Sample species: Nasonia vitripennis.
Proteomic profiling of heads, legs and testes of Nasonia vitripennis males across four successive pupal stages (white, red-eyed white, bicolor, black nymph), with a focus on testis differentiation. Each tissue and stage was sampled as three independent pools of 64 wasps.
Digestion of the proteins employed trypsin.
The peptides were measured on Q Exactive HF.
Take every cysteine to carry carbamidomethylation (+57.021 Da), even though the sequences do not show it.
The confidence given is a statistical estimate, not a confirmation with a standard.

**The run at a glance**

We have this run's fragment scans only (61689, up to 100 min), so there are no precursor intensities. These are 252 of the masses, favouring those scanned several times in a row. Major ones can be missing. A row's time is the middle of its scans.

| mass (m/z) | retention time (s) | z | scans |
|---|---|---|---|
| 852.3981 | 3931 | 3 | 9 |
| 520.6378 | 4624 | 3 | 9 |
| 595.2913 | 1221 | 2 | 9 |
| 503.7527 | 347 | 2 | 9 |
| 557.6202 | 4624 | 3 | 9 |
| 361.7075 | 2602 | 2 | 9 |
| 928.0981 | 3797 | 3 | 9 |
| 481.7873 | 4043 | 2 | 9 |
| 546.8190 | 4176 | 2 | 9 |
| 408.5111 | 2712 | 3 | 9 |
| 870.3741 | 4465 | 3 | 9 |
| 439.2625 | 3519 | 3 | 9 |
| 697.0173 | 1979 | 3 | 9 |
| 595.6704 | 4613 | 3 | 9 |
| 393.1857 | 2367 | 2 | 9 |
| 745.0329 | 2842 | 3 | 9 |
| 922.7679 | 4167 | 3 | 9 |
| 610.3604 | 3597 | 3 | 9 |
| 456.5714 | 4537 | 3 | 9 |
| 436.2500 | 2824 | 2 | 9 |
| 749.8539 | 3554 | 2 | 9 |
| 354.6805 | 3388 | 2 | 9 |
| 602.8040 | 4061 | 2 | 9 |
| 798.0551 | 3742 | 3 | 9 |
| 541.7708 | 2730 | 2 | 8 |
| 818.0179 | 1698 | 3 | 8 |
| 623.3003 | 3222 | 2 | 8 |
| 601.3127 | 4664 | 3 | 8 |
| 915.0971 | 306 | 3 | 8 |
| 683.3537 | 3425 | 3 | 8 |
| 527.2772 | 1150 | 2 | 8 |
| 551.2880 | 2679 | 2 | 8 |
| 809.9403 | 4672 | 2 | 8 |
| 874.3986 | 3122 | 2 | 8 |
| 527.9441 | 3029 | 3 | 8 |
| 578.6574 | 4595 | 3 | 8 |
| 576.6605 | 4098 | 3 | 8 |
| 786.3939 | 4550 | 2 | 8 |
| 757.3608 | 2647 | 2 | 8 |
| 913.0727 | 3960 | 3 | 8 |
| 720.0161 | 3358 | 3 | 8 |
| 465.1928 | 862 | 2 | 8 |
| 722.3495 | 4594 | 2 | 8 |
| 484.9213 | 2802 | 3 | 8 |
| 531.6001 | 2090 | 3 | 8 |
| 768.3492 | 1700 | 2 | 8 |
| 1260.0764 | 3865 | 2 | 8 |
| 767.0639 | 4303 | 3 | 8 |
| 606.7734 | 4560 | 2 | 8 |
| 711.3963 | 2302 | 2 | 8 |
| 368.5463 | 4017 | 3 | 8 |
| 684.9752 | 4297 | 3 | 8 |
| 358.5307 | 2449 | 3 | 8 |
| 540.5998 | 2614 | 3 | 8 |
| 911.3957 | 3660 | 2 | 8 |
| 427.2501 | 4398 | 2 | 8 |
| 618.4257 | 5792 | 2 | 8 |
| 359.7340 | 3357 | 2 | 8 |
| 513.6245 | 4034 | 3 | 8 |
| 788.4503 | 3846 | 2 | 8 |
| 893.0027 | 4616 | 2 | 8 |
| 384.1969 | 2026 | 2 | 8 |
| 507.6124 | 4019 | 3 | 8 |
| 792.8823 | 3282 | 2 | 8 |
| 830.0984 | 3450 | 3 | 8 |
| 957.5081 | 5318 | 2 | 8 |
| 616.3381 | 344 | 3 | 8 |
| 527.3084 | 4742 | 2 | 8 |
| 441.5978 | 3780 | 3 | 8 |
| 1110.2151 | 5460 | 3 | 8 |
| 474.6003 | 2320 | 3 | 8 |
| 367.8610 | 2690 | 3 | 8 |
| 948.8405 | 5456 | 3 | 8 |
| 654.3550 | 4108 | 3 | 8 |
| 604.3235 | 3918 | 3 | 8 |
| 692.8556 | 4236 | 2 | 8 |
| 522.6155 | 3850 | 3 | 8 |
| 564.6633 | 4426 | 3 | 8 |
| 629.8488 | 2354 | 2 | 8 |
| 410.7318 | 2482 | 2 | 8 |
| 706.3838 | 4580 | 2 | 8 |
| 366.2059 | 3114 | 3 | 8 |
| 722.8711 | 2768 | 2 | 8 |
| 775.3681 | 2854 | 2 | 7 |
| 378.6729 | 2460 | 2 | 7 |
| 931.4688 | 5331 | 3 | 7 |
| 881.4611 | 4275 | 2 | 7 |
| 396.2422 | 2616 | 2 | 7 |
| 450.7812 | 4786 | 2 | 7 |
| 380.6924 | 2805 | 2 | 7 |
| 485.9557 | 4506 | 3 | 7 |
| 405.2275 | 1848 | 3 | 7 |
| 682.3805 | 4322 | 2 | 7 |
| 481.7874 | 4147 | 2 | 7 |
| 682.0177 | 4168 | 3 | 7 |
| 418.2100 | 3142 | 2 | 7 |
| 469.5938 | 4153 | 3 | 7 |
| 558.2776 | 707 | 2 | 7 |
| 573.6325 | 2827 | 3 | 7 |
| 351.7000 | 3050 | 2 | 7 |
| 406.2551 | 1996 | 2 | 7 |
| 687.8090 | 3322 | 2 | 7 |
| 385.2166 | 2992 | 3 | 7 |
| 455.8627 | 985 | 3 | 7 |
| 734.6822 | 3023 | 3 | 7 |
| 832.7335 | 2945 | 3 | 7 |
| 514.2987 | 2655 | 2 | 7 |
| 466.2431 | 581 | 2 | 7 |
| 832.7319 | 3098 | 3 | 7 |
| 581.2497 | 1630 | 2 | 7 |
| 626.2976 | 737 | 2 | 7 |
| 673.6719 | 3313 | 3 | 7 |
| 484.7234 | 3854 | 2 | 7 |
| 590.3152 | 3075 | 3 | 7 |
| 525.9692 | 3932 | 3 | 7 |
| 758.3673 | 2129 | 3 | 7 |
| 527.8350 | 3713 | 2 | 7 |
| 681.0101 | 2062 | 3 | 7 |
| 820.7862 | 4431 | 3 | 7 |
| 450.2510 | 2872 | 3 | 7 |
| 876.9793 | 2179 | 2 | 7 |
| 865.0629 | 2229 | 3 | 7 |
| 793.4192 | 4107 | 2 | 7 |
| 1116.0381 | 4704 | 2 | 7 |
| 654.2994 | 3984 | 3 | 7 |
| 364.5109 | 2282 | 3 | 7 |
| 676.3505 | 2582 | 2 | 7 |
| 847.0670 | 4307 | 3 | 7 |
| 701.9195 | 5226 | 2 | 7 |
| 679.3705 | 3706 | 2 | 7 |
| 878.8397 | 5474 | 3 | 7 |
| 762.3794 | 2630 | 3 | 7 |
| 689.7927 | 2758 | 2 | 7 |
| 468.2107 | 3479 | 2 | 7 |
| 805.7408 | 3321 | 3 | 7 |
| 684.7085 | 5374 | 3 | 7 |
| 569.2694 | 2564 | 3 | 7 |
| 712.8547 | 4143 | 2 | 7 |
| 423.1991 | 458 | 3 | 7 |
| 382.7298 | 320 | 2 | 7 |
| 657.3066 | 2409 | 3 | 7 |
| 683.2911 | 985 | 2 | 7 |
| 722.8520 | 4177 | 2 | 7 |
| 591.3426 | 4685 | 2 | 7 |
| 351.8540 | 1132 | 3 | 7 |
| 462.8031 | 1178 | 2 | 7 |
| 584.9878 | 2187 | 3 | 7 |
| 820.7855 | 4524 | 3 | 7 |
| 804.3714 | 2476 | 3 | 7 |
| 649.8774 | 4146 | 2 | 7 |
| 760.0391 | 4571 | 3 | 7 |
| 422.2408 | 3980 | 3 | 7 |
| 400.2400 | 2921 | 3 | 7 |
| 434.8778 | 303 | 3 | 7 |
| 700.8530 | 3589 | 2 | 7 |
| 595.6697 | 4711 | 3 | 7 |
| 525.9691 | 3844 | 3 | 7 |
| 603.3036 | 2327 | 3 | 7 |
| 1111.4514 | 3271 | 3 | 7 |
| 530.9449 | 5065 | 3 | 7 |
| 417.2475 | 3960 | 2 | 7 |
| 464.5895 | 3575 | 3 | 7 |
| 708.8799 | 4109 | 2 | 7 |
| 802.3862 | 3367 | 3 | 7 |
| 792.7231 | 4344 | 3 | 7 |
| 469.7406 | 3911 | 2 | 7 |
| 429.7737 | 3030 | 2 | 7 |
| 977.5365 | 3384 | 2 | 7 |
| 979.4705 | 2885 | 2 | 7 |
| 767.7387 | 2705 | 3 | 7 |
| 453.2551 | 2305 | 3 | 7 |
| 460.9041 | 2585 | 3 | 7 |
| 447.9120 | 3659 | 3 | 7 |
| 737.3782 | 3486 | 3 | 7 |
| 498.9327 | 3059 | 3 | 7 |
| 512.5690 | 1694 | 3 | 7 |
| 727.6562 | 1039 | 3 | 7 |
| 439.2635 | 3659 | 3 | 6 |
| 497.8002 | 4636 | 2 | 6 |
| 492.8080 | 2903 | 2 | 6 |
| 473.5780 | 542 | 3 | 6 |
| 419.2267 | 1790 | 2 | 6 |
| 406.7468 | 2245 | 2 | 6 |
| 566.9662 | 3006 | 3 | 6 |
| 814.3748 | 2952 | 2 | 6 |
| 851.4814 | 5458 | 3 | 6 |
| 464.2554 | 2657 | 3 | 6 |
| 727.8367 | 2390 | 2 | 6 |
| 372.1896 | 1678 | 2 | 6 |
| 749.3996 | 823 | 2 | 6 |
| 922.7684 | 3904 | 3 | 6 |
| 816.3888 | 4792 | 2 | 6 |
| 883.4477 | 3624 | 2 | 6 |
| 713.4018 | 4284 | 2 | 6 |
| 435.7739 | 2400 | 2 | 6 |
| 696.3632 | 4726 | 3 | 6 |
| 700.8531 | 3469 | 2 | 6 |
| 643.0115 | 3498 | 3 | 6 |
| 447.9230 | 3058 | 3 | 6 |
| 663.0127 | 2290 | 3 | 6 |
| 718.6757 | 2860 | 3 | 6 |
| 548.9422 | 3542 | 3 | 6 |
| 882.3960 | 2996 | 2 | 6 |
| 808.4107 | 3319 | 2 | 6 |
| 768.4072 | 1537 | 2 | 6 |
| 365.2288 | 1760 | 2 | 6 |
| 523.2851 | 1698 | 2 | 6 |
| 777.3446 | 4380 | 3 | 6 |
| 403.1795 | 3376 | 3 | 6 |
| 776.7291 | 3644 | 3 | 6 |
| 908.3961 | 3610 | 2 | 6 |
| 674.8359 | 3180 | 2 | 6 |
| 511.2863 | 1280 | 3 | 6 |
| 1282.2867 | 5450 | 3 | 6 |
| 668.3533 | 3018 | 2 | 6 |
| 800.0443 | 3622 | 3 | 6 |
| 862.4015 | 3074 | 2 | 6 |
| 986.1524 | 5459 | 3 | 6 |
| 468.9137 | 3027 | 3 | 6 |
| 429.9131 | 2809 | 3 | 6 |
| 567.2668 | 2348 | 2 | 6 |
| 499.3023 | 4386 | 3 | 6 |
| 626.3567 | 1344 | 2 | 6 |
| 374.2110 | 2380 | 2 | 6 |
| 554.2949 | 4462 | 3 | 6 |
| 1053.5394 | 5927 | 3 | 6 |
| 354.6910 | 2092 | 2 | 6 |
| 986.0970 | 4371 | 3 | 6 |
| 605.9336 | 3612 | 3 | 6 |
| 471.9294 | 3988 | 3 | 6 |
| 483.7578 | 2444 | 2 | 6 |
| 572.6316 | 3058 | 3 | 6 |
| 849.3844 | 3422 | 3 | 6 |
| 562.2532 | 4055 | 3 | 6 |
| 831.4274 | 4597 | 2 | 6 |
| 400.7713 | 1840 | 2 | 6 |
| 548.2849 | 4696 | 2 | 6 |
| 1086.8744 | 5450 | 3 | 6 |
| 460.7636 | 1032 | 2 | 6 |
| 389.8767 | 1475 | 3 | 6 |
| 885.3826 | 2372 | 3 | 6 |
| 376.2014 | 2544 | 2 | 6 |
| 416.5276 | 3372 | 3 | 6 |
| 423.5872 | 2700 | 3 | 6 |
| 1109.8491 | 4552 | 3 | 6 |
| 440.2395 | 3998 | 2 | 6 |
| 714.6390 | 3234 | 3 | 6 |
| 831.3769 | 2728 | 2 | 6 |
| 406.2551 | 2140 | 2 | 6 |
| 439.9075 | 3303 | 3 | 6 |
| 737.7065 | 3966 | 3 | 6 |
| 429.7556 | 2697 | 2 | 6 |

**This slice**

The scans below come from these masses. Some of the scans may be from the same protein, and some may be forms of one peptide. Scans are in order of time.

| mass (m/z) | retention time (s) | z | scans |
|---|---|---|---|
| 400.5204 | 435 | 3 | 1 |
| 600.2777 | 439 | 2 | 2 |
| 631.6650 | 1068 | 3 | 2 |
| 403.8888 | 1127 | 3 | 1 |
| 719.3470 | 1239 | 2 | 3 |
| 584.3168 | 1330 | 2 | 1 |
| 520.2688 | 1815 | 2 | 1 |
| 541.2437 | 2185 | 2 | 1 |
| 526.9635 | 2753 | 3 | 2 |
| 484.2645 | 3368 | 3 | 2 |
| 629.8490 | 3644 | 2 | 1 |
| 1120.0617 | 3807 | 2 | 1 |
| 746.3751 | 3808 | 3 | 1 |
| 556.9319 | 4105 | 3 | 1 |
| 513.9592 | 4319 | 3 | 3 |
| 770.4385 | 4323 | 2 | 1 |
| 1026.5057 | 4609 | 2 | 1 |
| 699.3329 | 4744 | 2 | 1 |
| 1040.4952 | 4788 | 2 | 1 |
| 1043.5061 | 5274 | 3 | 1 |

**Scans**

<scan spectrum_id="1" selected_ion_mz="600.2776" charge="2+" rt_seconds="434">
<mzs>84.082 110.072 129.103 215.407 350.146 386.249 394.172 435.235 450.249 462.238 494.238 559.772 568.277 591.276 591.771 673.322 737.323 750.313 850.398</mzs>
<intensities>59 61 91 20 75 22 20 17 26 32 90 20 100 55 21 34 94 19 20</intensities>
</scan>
Best candidate: PDHLGDDM[+15.9949]RK - 90%
From: 26S proteasome regulatory subunit 7 (100113655, A0A7M7G840)
Fragment matches: 84.08 -> imm K-NH3, 110.07 -> imm H, 129.10 -> y1-H2O, 350.15 -> b3, 386.25 -> y3-CH4SO, 450.25 -> y3, 462.24 -> y8-CH4SO^2, 494.24 -> y8^2, 568.28 -> precursor-CH4SO^2, 591.28 -> precursor-H2O^2, 591.77 -> precursor-NH3^2, 673.32 -> y6-CH4SO, 737.32 -> y6, 750.31 -> b7, 850.40 -> y7

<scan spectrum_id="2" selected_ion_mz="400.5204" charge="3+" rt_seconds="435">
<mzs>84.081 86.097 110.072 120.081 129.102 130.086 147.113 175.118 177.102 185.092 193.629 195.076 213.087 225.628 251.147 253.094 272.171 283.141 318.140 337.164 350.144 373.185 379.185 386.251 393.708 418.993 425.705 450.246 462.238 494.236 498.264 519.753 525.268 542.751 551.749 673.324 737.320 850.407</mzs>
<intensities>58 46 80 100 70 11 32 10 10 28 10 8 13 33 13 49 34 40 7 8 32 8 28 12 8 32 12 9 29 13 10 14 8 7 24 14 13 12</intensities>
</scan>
Same neutral mass as scan 1, at another charge and at about the same time. Recurring here: scan 1's b3, y3, y6, y7 and y8^2.
Best candidate: PDHLGDDM[+15.9949]RK - 99%
From: 26S proteasome regulatory subunit 7 (100113655, A0A7M7G840)
Fragment matches: 84.08 -> imm K-NH3, 86.10 -> imm L/I, 110.07 -> imm H, 129.10 -> y1-H2O, 130.09 -> y1-NH3, 147.11 -> y1, 185.09 -> a2, 193.63 -> y3-CH4SO^2, 195.08 -> b2-H2O, 213.09 -> b2, 225.63 -> y3^2, 253.09 -> int. DH, 283.14 -> y4^2, 318.14 -> b6^2, 350.14 -> b3, 379.19 -> precursor-CH4SO^3, 386.25 -> y3-CH4SO, 393.71 -> y7-CH4SO^2, 425.71 -> y7^2, 450.25 -> y3, 462.24 -> y8-CH4SO^2, 494.24 -> y8^2, 519.75 -> y9-CH4SO^2, 542.75 -> y9-H2O^2, 551.75 -> y9^2, 673.32 -> y6-CH4SO, 737.32 -> y6, 850.41 -> y7

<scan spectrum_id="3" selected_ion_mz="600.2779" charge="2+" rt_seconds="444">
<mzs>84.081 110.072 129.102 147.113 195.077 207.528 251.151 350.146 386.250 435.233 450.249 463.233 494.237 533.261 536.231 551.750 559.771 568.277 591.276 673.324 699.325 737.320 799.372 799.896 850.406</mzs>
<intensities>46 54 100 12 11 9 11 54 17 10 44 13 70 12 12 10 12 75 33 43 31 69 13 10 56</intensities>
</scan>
The same precursor as scan 1 and at about the same time. Shared peaks include that scan's b3, y3, y6, y7 and y8^2.
Best candidate: PDHLGDDM[+15.9949]RK - 99%
From: 26S proteasome regulatory subunit 7 (100113655, A0A7M7G840)
Fragment matches: 84.08 -> imm K-NH3, 110.07 -> imm H, 129.10 -> y1-H2O, 147.11 -> y1, 195.08 -> b2-H2O, 251.15 -> int. HL, 350.15 -> b3, 386.25 -> y3-CH4SO, 435.23 -> a4, 450.25 -> y3, 463.23 -> b4, 494.24 -> y8^2, 551.75 -> y9^2, 568.28 -> precursor-CH4SO^2, 591.28 -> precursor-H2O^2, 673.32 -> y6-CH4SO, 737.32 -> y6, 850.41 -> y7

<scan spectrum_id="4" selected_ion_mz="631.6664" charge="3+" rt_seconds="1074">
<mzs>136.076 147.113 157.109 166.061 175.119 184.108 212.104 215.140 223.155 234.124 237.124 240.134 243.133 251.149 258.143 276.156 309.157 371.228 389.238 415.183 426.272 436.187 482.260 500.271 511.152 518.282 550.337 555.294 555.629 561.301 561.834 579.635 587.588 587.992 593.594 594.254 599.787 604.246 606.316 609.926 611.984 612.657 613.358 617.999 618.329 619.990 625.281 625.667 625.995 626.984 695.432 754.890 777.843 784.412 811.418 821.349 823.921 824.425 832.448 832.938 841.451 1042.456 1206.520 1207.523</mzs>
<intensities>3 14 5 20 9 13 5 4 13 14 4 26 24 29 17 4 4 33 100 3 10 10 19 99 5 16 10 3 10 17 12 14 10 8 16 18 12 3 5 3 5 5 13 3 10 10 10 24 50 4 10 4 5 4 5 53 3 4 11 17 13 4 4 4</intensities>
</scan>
Best candidate: NPPPSYDRDRPIGRPR - 90%
From: Protein CDV3 homolog (100122091, A0A7M7GFK5)
Fragment matches: 136.08 -> imm Y, 157.11 -> y1-H2O, 175.12 -> y1, 184.11 -> a2, 212.10 -> b2, 309.16 -> b3, 426.27 -> y7^2, 561.30 -> y14^3, 561.83 -> y9^2, 599.79 -> b10^2, 625.67 -> precursor-H2O^3, 626.00 -> precursor-NH3^3, 695.43 -> y6, 784.41 -> y13-NH3^2, 811.42 -> b14^2, 832.45 -> y14-H2O^2, 832.94 -> y14-NH3^2, 841.45 -> y14^2, 1042.46 -> b9

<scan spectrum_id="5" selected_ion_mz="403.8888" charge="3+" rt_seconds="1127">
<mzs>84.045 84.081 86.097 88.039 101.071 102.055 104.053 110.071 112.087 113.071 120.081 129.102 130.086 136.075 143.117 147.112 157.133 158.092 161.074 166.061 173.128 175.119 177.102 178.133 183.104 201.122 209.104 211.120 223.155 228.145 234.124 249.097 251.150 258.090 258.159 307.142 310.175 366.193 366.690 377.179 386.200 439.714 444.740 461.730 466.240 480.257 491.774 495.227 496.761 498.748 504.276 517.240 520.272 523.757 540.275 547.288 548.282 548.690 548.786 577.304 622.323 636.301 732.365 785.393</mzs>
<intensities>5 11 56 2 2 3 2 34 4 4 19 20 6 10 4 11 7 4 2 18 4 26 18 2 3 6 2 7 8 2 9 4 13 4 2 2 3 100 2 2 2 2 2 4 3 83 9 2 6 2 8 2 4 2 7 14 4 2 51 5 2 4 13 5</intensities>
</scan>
Best candidate: IHARPMSIER - 99%
From: 26S proteasome regulatory subunit 7 (100113655, A0A7M7G840)
Fragment matches: 84.05 -> imm E-H2O, 86.10 -> imm L/I, 102.06 -> imm E, 104.05 -> imm M, 110.07 -> imm H, 112.09 -> imm R-NH3, 158.09 -> y1-NH3, 173.13 -> int. SI-CO, 175.12 -> y1, 201.12 -> int. SI, 209.10 -> int. HA, 223.16 -> a2, 228.15 -> int. AR, 251.15 -> b2, 366.19 -> y9^3, 366.69 -> y6^2, 444.74 -> y7^2, 480.26 -> y8^2, 504.28 -> y4, 540.28 -> y9-NH3^2, 548.79 -> y9^2, 732.37 -> y6

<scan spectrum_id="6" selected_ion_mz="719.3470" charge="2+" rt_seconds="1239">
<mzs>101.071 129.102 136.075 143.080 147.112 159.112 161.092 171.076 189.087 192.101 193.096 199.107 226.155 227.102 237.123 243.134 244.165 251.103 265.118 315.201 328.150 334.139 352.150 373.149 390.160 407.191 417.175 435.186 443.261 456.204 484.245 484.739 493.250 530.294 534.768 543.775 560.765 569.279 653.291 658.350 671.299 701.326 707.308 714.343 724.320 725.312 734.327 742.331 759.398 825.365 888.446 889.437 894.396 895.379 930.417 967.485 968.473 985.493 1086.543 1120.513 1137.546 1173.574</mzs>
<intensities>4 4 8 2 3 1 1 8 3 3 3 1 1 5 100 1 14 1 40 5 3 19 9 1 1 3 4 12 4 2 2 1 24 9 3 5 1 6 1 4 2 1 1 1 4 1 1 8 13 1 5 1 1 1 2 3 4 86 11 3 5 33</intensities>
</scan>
Best candidate: TYSTPETQSQAPK - 99%
From: Protein CDV3 homolog (100122091, A0A7M7GFK5)
Fragment matches: 101.07 -> imm Q, 129.10 -> y1-H2O, 136.08 -> imm Y, 147.11 -> y1, 161.09 -> int. ST-CO, 171.08 -> int. ST-H2O, 189.09 -> int. ST, 199.11 -> int. TP, 226.16 -> y2-H2O, 227.10 -> int. PE, 237.12 -> a2, 244.17 -> y2, 251.10 -> int. YS, 265.12 -> b2, 315.20 -> y3, 328.15 -> int. TPE, 334.14 -> b3-H2O, 352.15 -> b3, 435.19 -> b4-H2O, 443.26 -> y4, 484.25 -> y9-H2O^2, 484.74 -> y9-NH3^2, 493.25 -> y9^2, 530.29 -> y5, 534.77 -> y10-H2O^2, 543.78 -> y10^2, 658.35 -> y6, 671.30 -> int. PETQSQ, 759.40 -> y7, 888.45 -> y8, 967.49 -> y9-H2O, 968.47 -> y9-NH3, 985.49 -> y9, 1086.54 -> y10, 1173.57 -> y11

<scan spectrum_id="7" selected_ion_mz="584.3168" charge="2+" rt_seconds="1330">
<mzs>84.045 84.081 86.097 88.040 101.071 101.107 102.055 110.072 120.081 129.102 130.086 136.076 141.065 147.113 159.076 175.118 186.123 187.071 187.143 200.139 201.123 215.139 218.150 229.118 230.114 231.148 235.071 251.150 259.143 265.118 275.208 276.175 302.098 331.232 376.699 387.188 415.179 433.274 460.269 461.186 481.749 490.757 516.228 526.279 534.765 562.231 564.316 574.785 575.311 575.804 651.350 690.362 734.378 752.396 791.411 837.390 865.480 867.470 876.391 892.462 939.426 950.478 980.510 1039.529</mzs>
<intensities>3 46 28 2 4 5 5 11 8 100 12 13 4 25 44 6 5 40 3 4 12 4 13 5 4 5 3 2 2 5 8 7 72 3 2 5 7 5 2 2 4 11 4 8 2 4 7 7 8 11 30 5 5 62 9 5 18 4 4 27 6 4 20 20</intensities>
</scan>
Best candidate: KFTTTEEIAK - 99%
From: Protein CDV3 homolog (100122091, A0A7M7GFK5)
Fragment matches: 84.05 -> imm E-H2O, 84.08 -> imm K-NH3, 86.10 -> imm L/I, 101.11 -> a1, 102.06 -> imm E, 120.08 -> imm F, 129.10 -> y1-H2O, 130.09 -> y1-NH3, 147.11 -> y1, 200.14 -> y2-H2O, 201.12 -> y2-NH3, 218.15 -> y2, 259.14 -> b2-NH3, 276.18 -> b2, 331.23 -> y3, 460.27 -> y4, 461.19 -> int. TTEE, 575.31 -> precursor-H2O^2, 575.80 -> precursor-NH3^2, 690.36 -> y6, 791.41 -> y7, 837.39 -> b7, 892.46 -> y8, 950.48 -> b8, 1039.53 -> y9
Probable co-eluting peptide: DADLTSMSAKK (2+, m/z 583.79): 187.07 -> b2, 275.21 -> y2, 302.10 -> b3, 415.18 -> b4, 433.27 -> y4, 516.23 -> b5, 564.32 -> y5, 651.35 -> y6, 752.40 -> y7, 865.48 -> y8, 980.51 -> y9

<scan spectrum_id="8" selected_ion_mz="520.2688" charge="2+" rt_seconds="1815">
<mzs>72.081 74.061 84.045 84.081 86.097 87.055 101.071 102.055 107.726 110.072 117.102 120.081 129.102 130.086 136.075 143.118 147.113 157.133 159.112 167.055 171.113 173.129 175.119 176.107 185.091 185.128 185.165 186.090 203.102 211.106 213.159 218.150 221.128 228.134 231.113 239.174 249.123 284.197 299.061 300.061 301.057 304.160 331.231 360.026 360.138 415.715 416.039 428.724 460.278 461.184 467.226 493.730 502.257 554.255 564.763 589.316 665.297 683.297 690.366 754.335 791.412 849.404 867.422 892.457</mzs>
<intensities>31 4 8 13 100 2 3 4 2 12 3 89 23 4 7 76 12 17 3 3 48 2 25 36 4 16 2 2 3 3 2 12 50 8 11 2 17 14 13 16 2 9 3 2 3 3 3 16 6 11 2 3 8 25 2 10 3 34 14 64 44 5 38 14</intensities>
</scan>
Against scan 7, this peptide measures about 128.10 Da lighter. The peaks in common include scan 7's y1, y2, y3, y4, y6, y7 and y8.
Best candidate: FTTTEEIAK - 99%
From: Protein CDV3 homolog (100122091, A0A7M7GFK5)
Fragment matches: 74.06 -> imm T, 84.05 -> imm E-H2O, 84.08 -> imm K-NH3, 86.10 -> imm L/I, 102.06 -> imm E, 120.08 -> imm F, 129.10 -> y1-H2O, 130.09 -> y1-NH3, 147.11 -> y1, 218.15 -> y2, 221.13 -> a2, 231.11 -> b2-H2O, 249.12 -> b2, 331.23 -> y3, 360.14 -> int. TEE, 460.28 -> y4, 461.18 -> int. TTEE, 589.32 -> y5, 690.37 -> y6, 791.41 -> y7, 892.46 -> y8
Probable co-eluting peptide: AVIAESYER (2+, m/z 519.27): 171.11 -> b2, 175.12 -> y1, 284.20 -> b3, 304.16 -> y2, 467.23 -> y3, 554.26 -> y4, 683.30 -> y5, 754.34 -> y6, 867.42 -> y7

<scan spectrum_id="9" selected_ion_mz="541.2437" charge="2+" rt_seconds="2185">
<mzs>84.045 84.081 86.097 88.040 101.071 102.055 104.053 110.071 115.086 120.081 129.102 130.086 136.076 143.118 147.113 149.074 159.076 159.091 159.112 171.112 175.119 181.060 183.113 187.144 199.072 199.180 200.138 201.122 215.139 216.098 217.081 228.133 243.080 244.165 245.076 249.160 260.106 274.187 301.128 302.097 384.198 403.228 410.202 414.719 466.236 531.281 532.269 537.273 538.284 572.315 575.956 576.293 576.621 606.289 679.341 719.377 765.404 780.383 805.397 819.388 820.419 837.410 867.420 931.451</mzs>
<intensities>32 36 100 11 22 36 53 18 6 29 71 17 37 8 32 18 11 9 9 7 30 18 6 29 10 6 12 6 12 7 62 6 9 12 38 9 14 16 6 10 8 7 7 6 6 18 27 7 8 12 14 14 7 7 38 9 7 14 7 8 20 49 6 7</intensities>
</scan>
Best candidate: DEGTFEEVR - 99%
From: Protein CDV3 homolog (100122091, A0A7M7GFK5)
Fragment matches: 84.05 -> imm E-H2O, 88.04 -> a1, 102.06 -> imm E, 120.08 -> imm F, 175.12 -> y1, 217.08 -> a2, 245.08 -> b2, 274.19 -> y2, 302.10 -> b3, 403.23 -> y3, 410.20 -> y7-H2O^2, 532.27 -> y4, 679.34 -> y5, 780.38 -> y6, 819.39 -> y7-H2O, 837.41 -> y7

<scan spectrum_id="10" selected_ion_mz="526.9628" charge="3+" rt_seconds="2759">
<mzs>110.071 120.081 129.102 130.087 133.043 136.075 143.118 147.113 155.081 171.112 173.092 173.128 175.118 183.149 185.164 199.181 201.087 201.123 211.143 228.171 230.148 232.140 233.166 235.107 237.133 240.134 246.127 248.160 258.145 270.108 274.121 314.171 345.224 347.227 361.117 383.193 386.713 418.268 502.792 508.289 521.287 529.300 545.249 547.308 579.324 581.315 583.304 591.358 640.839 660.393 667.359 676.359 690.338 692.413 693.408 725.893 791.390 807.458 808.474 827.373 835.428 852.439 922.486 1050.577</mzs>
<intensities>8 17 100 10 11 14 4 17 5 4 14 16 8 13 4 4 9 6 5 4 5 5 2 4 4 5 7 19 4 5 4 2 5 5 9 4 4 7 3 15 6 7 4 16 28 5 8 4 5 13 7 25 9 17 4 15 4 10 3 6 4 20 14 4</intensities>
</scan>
Best candidate: KVATEKDFLEAVTK - 99%
From: 26S proteasome regulatory subunit 7 (100113655, A0A7M7G840)
Fragment matches: 120.08 -> imm F, 129.10 -> y1-H2O, 130.09 -> y1-NH3, 147.11 -> y1, 201.12 -> y4-NH3^2, 211.14 -> b2-NH3, 228.17 -> b2, 230.15 -> y2-H2O, 248.16 -> y2, 314.17 -> int. LEA, 347.23 -> y3, 386.71 -> b7^2, 418.27 -> y4, 521.29 -> precursor-NH3^3, 529.30 -> b5, 547.31 -> y5, 581.32 -> b10^2, 640.84 -> y11^2, 660.39 -> y6, 667.36 -> y12-H2O^2, 676.36 -> y12^2, 725.89 -> y13^2, 807.46 -> y7, 922.49 -> y8, 1050.58 -> y9

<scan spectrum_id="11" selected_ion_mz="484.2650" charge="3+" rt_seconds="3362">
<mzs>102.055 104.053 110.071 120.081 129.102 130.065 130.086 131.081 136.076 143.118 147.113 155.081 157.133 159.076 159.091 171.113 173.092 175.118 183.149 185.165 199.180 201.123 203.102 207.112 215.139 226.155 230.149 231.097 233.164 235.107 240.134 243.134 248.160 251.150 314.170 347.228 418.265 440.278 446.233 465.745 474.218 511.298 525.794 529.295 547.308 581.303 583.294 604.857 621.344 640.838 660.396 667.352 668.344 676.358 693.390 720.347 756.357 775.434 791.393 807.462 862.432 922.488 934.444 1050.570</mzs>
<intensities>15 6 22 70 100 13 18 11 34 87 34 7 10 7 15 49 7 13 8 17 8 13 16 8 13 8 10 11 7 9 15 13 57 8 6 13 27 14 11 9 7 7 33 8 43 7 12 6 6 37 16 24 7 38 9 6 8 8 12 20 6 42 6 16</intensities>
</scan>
Against scan 10, this peptide measures about 128.09 Da lighter. The peaks in common include that scan's y3, y4, y5, y6, y7, y8, y11^2 and y12^2.
Best candidate: VATEKDFLEAVTK - 99%
From: 26S proteasome regulatory subunit 7 (100113655, A0A7M7G840)
Fragment matches: 102.06 -> imm E, 120.08 -> imm F, 129.10 -> y1-H2O, 130.09 -> y1-NH3, 143.12 -> a2, 147.11 -> y1, 155.08 -> int. AT-H2O, 171.11 -> b2, 173.09 -> int. AT, 201.12 -> y4-NH3^2, 203.10 -> int. TE-CO, 215.14 -> int. LE-CO, 230.15 -> y2-H2O, 231.10 -> int. TE, 243.13 -> int. LE, 248.16 -> y2, 314.17 -> int. LEA, 347.23 -> y3, 418.27 -> y4, 474.22 -> int. TEKD, 525.79 -> y9^2, 529.30 -> b5, 547.31 -> y5, 640.84 -> y11^2, 660.40 -> y6, 667.35 -> y12-H2O^2, 676.36 -> y12^2, 791.39 -> b7, 807.46 -> y7, 922.49 -> y8

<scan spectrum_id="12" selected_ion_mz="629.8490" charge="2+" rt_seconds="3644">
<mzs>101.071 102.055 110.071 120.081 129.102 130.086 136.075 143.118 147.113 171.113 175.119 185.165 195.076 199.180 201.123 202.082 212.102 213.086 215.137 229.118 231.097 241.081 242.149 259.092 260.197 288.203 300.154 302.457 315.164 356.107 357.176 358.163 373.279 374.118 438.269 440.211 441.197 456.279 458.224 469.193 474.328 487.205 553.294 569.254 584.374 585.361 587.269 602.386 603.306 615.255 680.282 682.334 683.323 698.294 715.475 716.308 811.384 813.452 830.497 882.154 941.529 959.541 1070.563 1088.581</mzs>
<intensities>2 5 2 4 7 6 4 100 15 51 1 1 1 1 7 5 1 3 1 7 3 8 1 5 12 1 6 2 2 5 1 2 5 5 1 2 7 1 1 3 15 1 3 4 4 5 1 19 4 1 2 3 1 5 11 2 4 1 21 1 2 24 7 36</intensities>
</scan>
Best candidate: AVEEDIQTIIK - 99%
From: 26S proteasome regulatory subunit 7 (100113655, A0A7M7G840)
Fragment matches: 101.07 -> imm Q, 102.06 -> imm E, 129.10 -> y1-H2O, 130.09 -> y1-NH3, 143.12 -> a2, 147.11 -> y1, 171.11 -> b2, 201.12 -> int. VE-CO, 215.14 -> int. TI, 229.12 -> int. VE, 231.10 -> int. EE-CO, 241.08 -> int. EE-H2O, 242.15 -> int. IQ, 259.09 -> int. EE, 260.20 -> y2, 300.15 -> b3, 356.11 -> int. EED-H2O, 357.18 -> int. DIQ, 358.16 -> int. VEE, 373.28 -> y3, 374.12 -> int. EED, 456.28 -> int. IQTI, 458.22 -> int. DIQT, 474.33 -> y4, 487.21 -> int. EEDI, 584.37 -> y5-H2O, 585.36 -> y5-NH3, 602.39 -> y5, 715.48 -> y6, 830.50 -> y7, 941.53 -> y8-H2O, 959.54 -> y8, 1070.56 -> y9-H2O, 1088.58 -> y9

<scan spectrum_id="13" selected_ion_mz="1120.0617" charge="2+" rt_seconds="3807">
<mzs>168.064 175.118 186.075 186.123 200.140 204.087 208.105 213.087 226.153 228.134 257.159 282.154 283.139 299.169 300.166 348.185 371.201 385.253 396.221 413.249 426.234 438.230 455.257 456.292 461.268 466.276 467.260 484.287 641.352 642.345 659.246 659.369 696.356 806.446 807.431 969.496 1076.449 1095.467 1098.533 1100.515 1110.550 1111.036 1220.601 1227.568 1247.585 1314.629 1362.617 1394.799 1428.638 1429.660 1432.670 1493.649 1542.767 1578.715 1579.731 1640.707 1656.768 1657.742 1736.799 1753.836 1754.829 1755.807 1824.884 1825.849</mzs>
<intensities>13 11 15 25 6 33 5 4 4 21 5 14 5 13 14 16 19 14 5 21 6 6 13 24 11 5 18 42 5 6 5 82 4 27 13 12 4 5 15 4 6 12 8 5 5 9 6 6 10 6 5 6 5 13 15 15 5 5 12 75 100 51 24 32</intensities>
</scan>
Best candidate: GKNIAPDINSEEYFPTLNSK with an M+2 precursor - 90%; GKNIAPDIN[+0.9840]SEEYFPTLNSK with an M+1 precursor - 10%
Either deamidation, or the instrument picked a heavier isotope.
From: Protein CDV3 homolog (100122091, A0A7M7GFK5)
Fragment matches, taking the likeliest candidate: 186.12 -> b2, 200.14 -> int. NI-CO, 213.09 -> int. PD, 228.13 -> int. NI, 282.15 -> b3-H2O, 283.14 -> b3-NH3, 299.17 -> int. NIA, 300.17 -> b3, 348.19 -> y3, 385.25 -> a4, 396.22 -> b4-NH3, 413.25 -> b4, 426.23 -> int. PTLN, 456.29 -> a5, 461.27 -> y4, 466.28 -> b5-H2O, 467.26 -> b5-NH3, 484.29 -> b5, 641.35 -> y6-H2O, 642.35 -> y6-NH3, 659.37 -> y6, 696.36 -> b7, 806.45 -> y7, 969.50 -> y8, 1098.53 -> y9, 1110.55 -> precursor-NH3^2, 1227.57 -> y10, 1314.63 -> y11, 1428.64 -> y12, 1578.72 -> b14, 1579.73 -> b14 iso1, 1656.77 -> y14, 1736.80 -> y15-NH3, 1753.84 -> y15, 1754.83 -> y15 iso1, 1824.88 -> y16

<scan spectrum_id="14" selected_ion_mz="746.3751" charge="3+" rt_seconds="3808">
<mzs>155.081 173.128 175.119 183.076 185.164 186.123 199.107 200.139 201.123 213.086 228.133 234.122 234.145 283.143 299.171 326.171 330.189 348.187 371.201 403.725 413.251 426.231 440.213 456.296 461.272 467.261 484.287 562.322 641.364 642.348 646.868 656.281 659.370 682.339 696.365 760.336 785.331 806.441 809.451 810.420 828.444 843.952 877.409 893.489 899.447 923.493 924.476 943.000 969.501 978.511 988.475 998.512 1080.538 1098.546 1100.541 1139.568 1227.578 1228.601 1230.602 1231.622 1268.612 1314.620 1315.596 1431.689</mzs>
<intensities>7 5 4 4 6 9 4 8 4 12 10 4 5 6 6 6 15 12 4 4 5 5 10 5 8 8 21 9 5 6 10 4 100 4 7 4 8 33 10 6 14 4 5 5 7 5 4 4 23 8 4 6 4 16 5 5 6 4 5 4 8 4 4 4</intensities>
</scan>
Best candidate: GKNIAPDINSEEYFPTLNSK - 99%
From: Protein CDV3 homolog (100122091, A0A7M7GFK5)
Fragment matches: 186.12 -> b2, 199.11 -> int. PT, 200.14 -> int. NI-CO, 213.09 -> int. PD, 228.13 -> int. NI, 234.15 -> y2, 283.14 -> b3-NH3, 299.17 -> int. NIA, 326.17 -> int. PDI, 330.19 -> y6^2, 348.19 -> y3, 403.73 -> y7^2, 413.25 -> b4, 426.23 -> int. PTLN, 440.21 -> int. PDIN, 461.27 -> y4, 467.26 -> b5-NH3, 484.29 -> b5, 562.32 -> y5, 641.36 -> y6-H2O, 642.35 -> y6-NH3, 659.37 -> y6, 696.37 -> b7, 806.44 -> y7, 809.45 -> b8, 877.41 -> y15^2, 923.49 -> b9, 969.50 -> y8, 1080.54 -> y9-H2O, 1098.55 -> y9, 1139.57 -> b11, 1227.58 -> y10, 1268.61 -> b12, 1314.62 -> y11, 1431.69 -> b13

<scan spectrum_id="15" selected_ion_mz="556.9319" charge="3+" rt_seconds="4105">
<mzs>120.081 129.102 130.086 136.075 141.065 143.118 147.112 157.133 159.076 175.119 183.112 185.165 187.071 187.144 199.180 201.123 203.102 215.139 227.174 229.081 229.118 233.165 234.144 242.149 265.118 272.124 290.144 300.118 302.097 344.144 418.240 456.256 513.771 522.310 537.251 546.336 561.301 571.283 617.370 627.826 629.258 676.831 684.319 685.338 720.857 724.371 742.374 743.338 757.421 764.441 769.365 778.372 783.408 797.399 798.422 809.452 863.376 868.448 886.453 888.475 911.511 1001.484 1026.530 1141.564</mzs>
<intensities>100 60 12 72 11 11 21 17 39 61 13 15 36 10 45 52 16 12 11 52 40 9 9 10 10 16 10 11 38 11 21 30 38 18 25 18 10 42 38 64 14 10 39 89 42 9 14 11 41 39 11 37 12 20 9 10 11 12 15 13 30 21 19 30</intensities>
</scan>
Best candidate: [+42.0106]-ADADLDDFFAKKDR - 99%
From: Protein CDV3 homolog (100122091, A0A7M7GFK5)
Fragment matches: 120.08 -> imm F, 159.08 -> int. DA-CO, 175.12 -> y1, 187.07 -> int. DA, 201.12 -> int. DL-CO, 229.08 -> b2, 229.12 -> int. DL, 272.12 -> a3, 290.14 -> y2, 300.12 -> b3, 302.10 -> int. DAD, 344.14 -> int. DLD, 418.24 -> y3, 456.26 -> y7^2, 513.77 -> y8^2, 546.34 -> y4, 571.28 -> y9^2, 617.37 -> y5, 627.83 -> y10^2, 676.83 -> y11-NH3^2, 685.34 -> y11^2, 720.86 -> y12^2, 764.44 -> y6, 769.37 -> y13-H2O^2, 778.37 -> y13^2, 911.51 -> y7, 1026.53 -> y8, 1141.56 -> y9

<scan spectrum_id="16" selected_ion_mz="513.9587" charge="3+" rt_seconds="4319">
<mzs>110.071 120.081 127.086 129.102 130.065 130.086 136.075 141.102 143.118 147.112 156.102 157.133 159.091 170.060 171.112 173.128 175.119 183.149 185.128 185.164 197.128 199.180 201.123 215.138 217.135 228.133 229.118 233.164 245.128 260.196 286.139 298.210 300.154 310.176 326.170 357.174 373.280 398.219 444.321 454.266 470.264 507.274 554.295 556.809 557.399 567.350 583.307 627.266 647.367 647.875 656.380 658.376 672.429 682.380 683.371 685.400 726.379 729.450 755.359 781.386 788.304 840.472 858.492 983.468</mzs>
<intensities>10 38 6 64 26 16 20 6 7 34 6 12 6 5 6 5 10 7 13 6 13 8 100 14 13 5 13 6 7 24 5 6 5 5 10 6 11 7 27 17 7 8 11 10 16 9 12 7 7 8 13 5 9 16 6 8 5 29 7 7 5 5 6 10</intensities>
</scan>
Best candidate: DIKPLDEGDIALLK - 99%
From: 26S proteasome regulatory subunit 7 (100113655, A0A7M7G840)
Fragment matches: 129.10 -> y1-H2O, 130.09 -> y1-NH3, 147.11 -> y1, 157.13 -> int. IA-CO, 185.13 -> int. IA, 201.12 -> a2, 229.12 -> b2, 260.20 -> y2, 286.14 -> int. GDI, 298.21 -> int. IAL, 300.15 -> int. DIA, 326.17 -> int. PLD, 357.17 -> int. GDIA, 373.28 -> y3, 444.32 -> y4, 454.27 -> b4, 557.40 -> y5, 567.35 -> b5, 627.27 -> int. PLDEGD, 647.37 -> y12-H2O^2, 656.38 -> y12^2, 672.43 -> y6, 682.38 -> b6, 729.45 -> y7, 858.49 -> y8, 983.47 -> b9

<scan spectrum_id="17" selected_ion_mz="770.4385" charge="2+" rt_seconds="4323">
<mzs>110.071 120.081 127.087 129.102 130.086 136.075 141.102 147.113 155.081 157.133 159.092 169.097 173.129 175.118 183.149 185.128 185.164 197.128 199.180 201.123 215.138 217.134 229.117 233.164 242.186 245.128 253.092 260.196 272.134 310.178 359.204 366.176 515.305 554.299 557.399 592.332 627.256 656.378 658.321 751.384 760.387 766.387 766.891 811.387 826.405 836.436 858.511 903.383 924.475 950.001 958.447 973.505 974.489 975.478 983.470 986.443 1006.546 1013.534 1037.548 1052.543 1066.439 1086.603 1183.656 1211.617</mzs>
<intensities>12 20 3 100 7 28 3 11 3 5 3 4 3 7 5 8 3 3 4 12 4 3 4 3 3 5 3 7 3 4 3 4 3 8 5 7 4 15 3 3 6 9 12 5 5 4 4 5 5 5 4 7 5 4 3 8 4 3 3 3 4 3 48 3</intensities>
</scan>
Same neutral mass as scan 16, at another charge and at about the same time. Recurring here: that scan's b2, b9, y1, y2, y5 and y12^2.
Best candidate: DIKPLDEGDIALLK - 99%
From: 26S proteasome regulatory subunit 7 (100113655, A0A7M7G840)
Fragment matches: 129.10 -> y1-H2O, 130.09 -> y1-NH3, 147.11 -> y1, 201.12 -> a2, 229.12 -> b2, 242.19 -> y2-H2O, 260.20 -> y2, 557.40 -> y5, 592.33 -> y11^2, 627.26 -> int. PLDEGD, 656.38 -> y12^2, 983.47 -> b9, 1086.60 -> y10, 1183.66 -> y11

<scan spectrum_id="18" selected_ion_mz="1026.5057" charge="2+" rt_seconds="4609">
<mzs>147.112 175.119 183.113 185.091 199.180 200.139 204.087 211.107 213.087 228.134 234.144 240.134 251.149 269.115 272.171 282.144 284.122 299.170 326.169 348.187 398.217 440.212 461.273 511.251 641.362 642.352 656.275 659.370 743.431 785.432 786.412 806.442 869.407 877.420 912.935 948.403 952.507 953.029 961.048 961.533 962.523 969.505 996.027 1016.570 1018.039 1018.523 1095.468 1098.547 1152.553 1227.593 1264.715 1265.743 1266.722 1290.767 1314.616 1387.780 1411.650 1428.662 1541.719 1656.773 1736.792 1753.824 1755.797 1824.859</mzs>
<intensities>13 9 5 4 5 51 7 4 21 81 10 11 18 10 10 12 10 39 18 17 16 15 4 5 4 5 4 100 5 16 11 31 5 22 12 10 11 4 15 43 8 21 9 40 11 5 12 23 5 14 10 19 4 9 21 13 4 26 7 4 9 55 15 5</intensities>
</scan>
Relative to scan 14, this peptide measures about 185.11 Da lighter. Shared peaks include scan 14's y4, y6, y7, y8, y9, y10, y11 and y15^2. Moved by the same mass: that scan's b7 to 511.25 (b5 here).
Best candidate: NIAPDINSEEYFPTLNSK - 90%
From: Protein CDV3 homolog (100122091, A0A7M7GFK5)
Fragment matches: 147.11 -> y1, 185.09 -> int. PD-CO, 200.14 -> a2, 211.11 -> b2-NH3, 213.09 -> int. PD, 228.13 -> b2, 234.14 -> y2, 282.14 -> b3-NH3, 284.12 -> int. APD, 299.17 -> b3, 326.17 -> int. PDI, 348.19 -> y3, 440.21 -> int. PDIN, 461.27 -> y4, 511.25 -> b5, 641.36 -> y6-H2O, 642.35 -> y6-NH3, 659.37 -> y6, 806.44 -> y7, 877.42 -> y15^2, 912.94 -> y16^2, 969.51 -> y8, 1098.55 -> y9, 1227.59 -> y10, 1314.62 -> y11, 1411.65 -> y12-NH3, 1428.66 -> y12, 1656.77 -> y14, 1736.79 -> y15-NH3, 1753.82 -> y15, 1824.86 -> y16

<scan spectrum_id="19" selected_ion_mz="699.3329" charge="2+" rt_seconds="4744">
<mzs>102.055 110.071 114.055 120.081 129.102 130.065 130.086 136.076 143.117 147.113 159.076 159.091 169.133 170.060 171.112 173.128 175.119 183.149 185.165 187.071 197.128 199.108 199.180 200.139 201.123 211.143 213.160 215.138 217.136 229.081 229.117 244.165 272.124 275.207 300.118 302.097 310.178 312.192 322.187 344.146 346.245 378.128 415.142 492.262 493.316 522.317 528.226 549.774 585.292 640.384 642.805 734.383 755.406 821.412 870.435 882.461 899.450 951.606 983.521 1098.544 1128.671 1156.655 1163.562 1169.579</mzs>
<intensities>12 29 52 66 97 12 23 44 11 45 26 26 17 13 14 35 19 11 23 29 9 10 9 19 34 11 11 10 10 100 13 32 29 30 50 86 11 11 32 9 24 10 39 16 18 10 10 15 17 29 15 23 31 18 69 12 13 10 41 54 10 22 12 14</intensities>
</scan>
Against scan 15, the neutral mass is about 271.12 Da lighter. The peaks in common include that scan's b2 and b3. Shifted by that mass: that scan's y3 to 147.11 (y1 here), y4 to 275.21 (y2 here), y5 to 346.25 (y3 here), y6 to 493.32 (y4 here), y7 to 640.38 (y5 here).
Best candidate: [+42.0106]-ADADLDDFFAKK - 99%
From: Protein CDV3 homolog (100122091, A0A7M7GFK5)
Fragment matches: 114.06 -> b1, 120.08 -> imm F, 129.10 -> y1-H2O, 130.09 -> y1-NH3, 147.11 -> y1, 159.08 -> int. DA-CO, 187.07 -> int. DA, 200.14 -> int. AK, 201.12 -> int. DL-CO, 229.08 -> b2, 229.12 -> int. DL, 272.12 -> a3, 275.21 -> y2, 300.12 -> b3, 302.10 -> int. DAD, 344.15 -> int. DLD, 346.25 -> y3, 378.13 -> int. DDF, 415.14 -> b4, 492.26 -> y8^2, 493.32 -> y4, 528.23 -> b5, 549.77 -> y9^2, 585.29 -> y10^2, 640.38 -> y5, 642.81 -> y11^2, 755.41 -> y6, 870.44 -> y7, 983.52 -> y8, 1098.54 -> y9, 1169.58 -> y10

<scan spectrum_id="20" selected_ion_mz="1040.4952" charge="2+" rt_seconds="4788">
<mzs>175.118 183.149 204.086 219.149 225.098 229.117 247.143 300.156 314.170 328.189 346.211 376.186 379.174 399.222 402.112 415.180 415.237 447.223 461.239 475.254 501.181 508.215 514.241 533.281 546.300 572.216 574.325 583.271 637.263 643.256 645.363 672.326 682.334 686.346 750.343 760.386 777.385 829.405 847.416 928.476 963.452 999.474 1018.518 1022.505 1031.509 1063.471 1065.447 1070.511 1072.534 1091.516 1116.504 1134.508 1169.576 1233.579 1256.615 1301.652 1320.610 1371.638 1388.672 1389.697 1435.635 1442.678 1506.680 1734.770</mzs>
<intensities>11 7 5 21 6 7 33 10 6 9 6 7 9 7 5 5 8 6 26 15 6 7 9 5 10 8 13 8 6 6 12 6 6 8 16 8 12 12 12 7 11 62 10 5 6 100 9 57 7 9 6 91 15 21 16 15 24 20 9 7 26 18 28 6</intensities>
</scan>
Best candidate: FVVDLADSVAPTDIEEGM[+15.9949]R - 99%
From: 26S proteasome regulatory subunit 7 (100113655, A0A7M7G840)
Fragment matches: 175.12 -> y1, 219.15 -> a2, 229.12 -> int. DL, 247.14 -> b2, 300.16 -> int. DLA, 314.17 -> int. VVD, 328.19 -> int. VDL, 346.21 -> b3, 379.17 -> y3, 399.22 -> int. VDLA, 415.18 -> int. DLAD, 461.24 -> b4, 508.22 -> y4, 574.33 -> b5, 637.26 -> y5, 645.36 -> b6, 686.35 -> y6-CH4SO, 750.34 -> y6, 760.39 -> b7, 829.41 -> b8-H2O, 847.42 -> b8, 928.48 -> b9-H2O, 999.47 -> y9-CH4SO, 1031.51 -> precursor-H2O^2, 1063.47 -> y9, 1070.51 -> y10-CH4SO, 1116.50 -> y10-H2O, 1134.51 -> y10, 1169.58 -> y11-CH4SO, 1233.58 -> y11, 1256.62 -> y12-CH4SO, 1320.61 -> y12, 1371.64 -> y13-CH4SO, 1435.64 -> y13, 1442.68 -> y14-CH4SO, 1506.68 -> y14, 1734.77 -> y16

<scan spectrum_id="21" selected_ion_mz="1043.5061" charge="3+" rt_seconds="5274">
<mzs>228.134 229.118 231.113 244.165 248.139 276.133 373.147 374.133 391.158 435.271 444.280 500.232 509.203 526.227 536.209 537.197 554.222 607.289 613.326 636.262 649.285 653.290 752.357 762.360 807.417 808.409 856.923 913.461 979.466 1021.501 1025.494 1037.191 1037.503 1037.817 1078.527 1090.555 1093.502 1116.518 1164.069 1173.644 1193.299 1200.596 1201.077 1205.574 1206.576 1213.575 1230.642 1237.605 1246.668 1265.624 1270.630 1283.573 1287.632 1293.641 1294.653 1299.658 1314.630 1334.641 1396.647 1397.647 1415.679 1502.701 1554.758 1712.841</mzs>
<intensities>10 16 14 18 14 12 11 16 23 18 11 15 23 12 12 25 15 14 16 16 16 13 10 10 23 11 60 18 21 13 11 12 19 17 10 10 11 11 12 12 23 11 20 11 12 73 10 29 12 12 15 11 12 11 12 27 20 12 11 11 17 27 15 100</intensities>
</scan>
Best candidate: not identified

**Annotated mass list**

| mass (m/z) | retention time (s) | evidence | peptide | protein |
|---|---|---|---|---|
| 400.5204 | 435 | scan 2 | PDHLGDDM[+15.9949]RK | 26S proteasome regulatory subunit 7 (A0A7M7G840) |
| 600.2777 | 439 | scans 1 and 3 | PDHLGDDM[+15.9949]RK | 26S proteasome regulatory subunit 7 (A0A7M7G840) |
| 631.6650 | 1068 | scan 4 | NPPPSYDRDRPIGRPR | Protein CDV3 homolog (A0A7M7GFK5) |
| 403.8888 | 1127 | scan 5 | IHARPMSIER | 26S proteasome regulatory subunit 7 (A0A7M7G840) |
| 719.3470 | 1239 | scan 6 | TYSTPETQSQAPK | Protein CDV3 homolog (A0A7M7GFK5) |
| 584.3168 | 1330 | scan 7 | KFTTTEEIAK | Protein CDV3 homolog (A0A7M7GFK5) |
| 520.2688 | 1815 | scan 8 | FTTTEEIAK | Protein CDV3 homolog (A0A7M7GFK5) |
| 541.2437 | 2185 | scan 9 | DEGTFEEVR | Protein CDV3 homolog (A0A7M7GFK5) |
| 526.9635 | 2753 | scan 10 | KVATEKDFLEAVTK | 26S proteasome regulatory subunit 7 (A0A7M7G840) |
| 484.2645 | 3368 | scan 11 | VATEKDFLEAVTK | 26S proteasome regulatory subunit 7 (A0A7M7G840) |
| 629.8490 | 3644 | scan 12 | AVEEDIQTIIK | 26S proteasome regulatory subunit 7 (A0A7M7G840) |
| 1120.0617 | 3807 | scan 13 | GKNIAPDINSEEYFPTLNSK with an M+2 precursor | Protein CDV3 homolog (A0A7M7GFK5) |
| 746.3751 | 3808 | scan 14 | GKNIAPDINSEEYFPTLNSK | Protein CDV3 homolog (A0A7M7GFK5) |
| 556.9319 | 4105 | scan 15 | [+42.0106]-ADADLDDFFAKKDR | Protein CDV3 homolog (A0A7M7GFK5) |
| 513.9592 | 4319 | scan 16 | DIKPLDEGDIALLK | 26S proteasome regulatory subunit 7 (A0A7M7G840) |
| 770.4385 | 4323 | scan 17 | DIKPLDEGDIALLK | 26S proteasome regulatory subunit 7 (A0A7M7G840) |
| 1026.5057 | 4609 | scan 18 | NIAPDINSEEYFPTLNSK | Protein CDV3 homolog (A0A7M7GFK5) |
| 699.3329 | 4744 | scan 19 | [+42.0106]-ADADLDDFFAKK | Protein CDV3 homolog (A0A7M7GFK5) |
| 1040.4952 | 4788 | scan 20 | FVVDLADSVAPTDIEEGM[+15.9949]R | 26S proteasome regulatory subunit 7 (A0A7M7G840) |
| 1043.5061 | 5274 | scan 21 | unknown | - |

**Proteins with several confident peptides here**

- Scans 1, 2, 3, 5, 10, 11, 12, 16, 17 and 20: 7 peptides of 26S proteasome regulatory subunit 7 (100113655, A0A7M7G840). These scans cover residues 2-11, 22-35, 48-58, 122-140, 358-367 and 403-416 of its 434 residues.
- Scans 4, 6, 7, 8, 9, 13, 14, 15, 18 and 19: 9 peptides of Protein CDV3 homolog (100122091, A0A7M7GFK5). These scans cover residues 2-15, 22-31, 163-198, 214-222 and 230-242 of its 257 residues.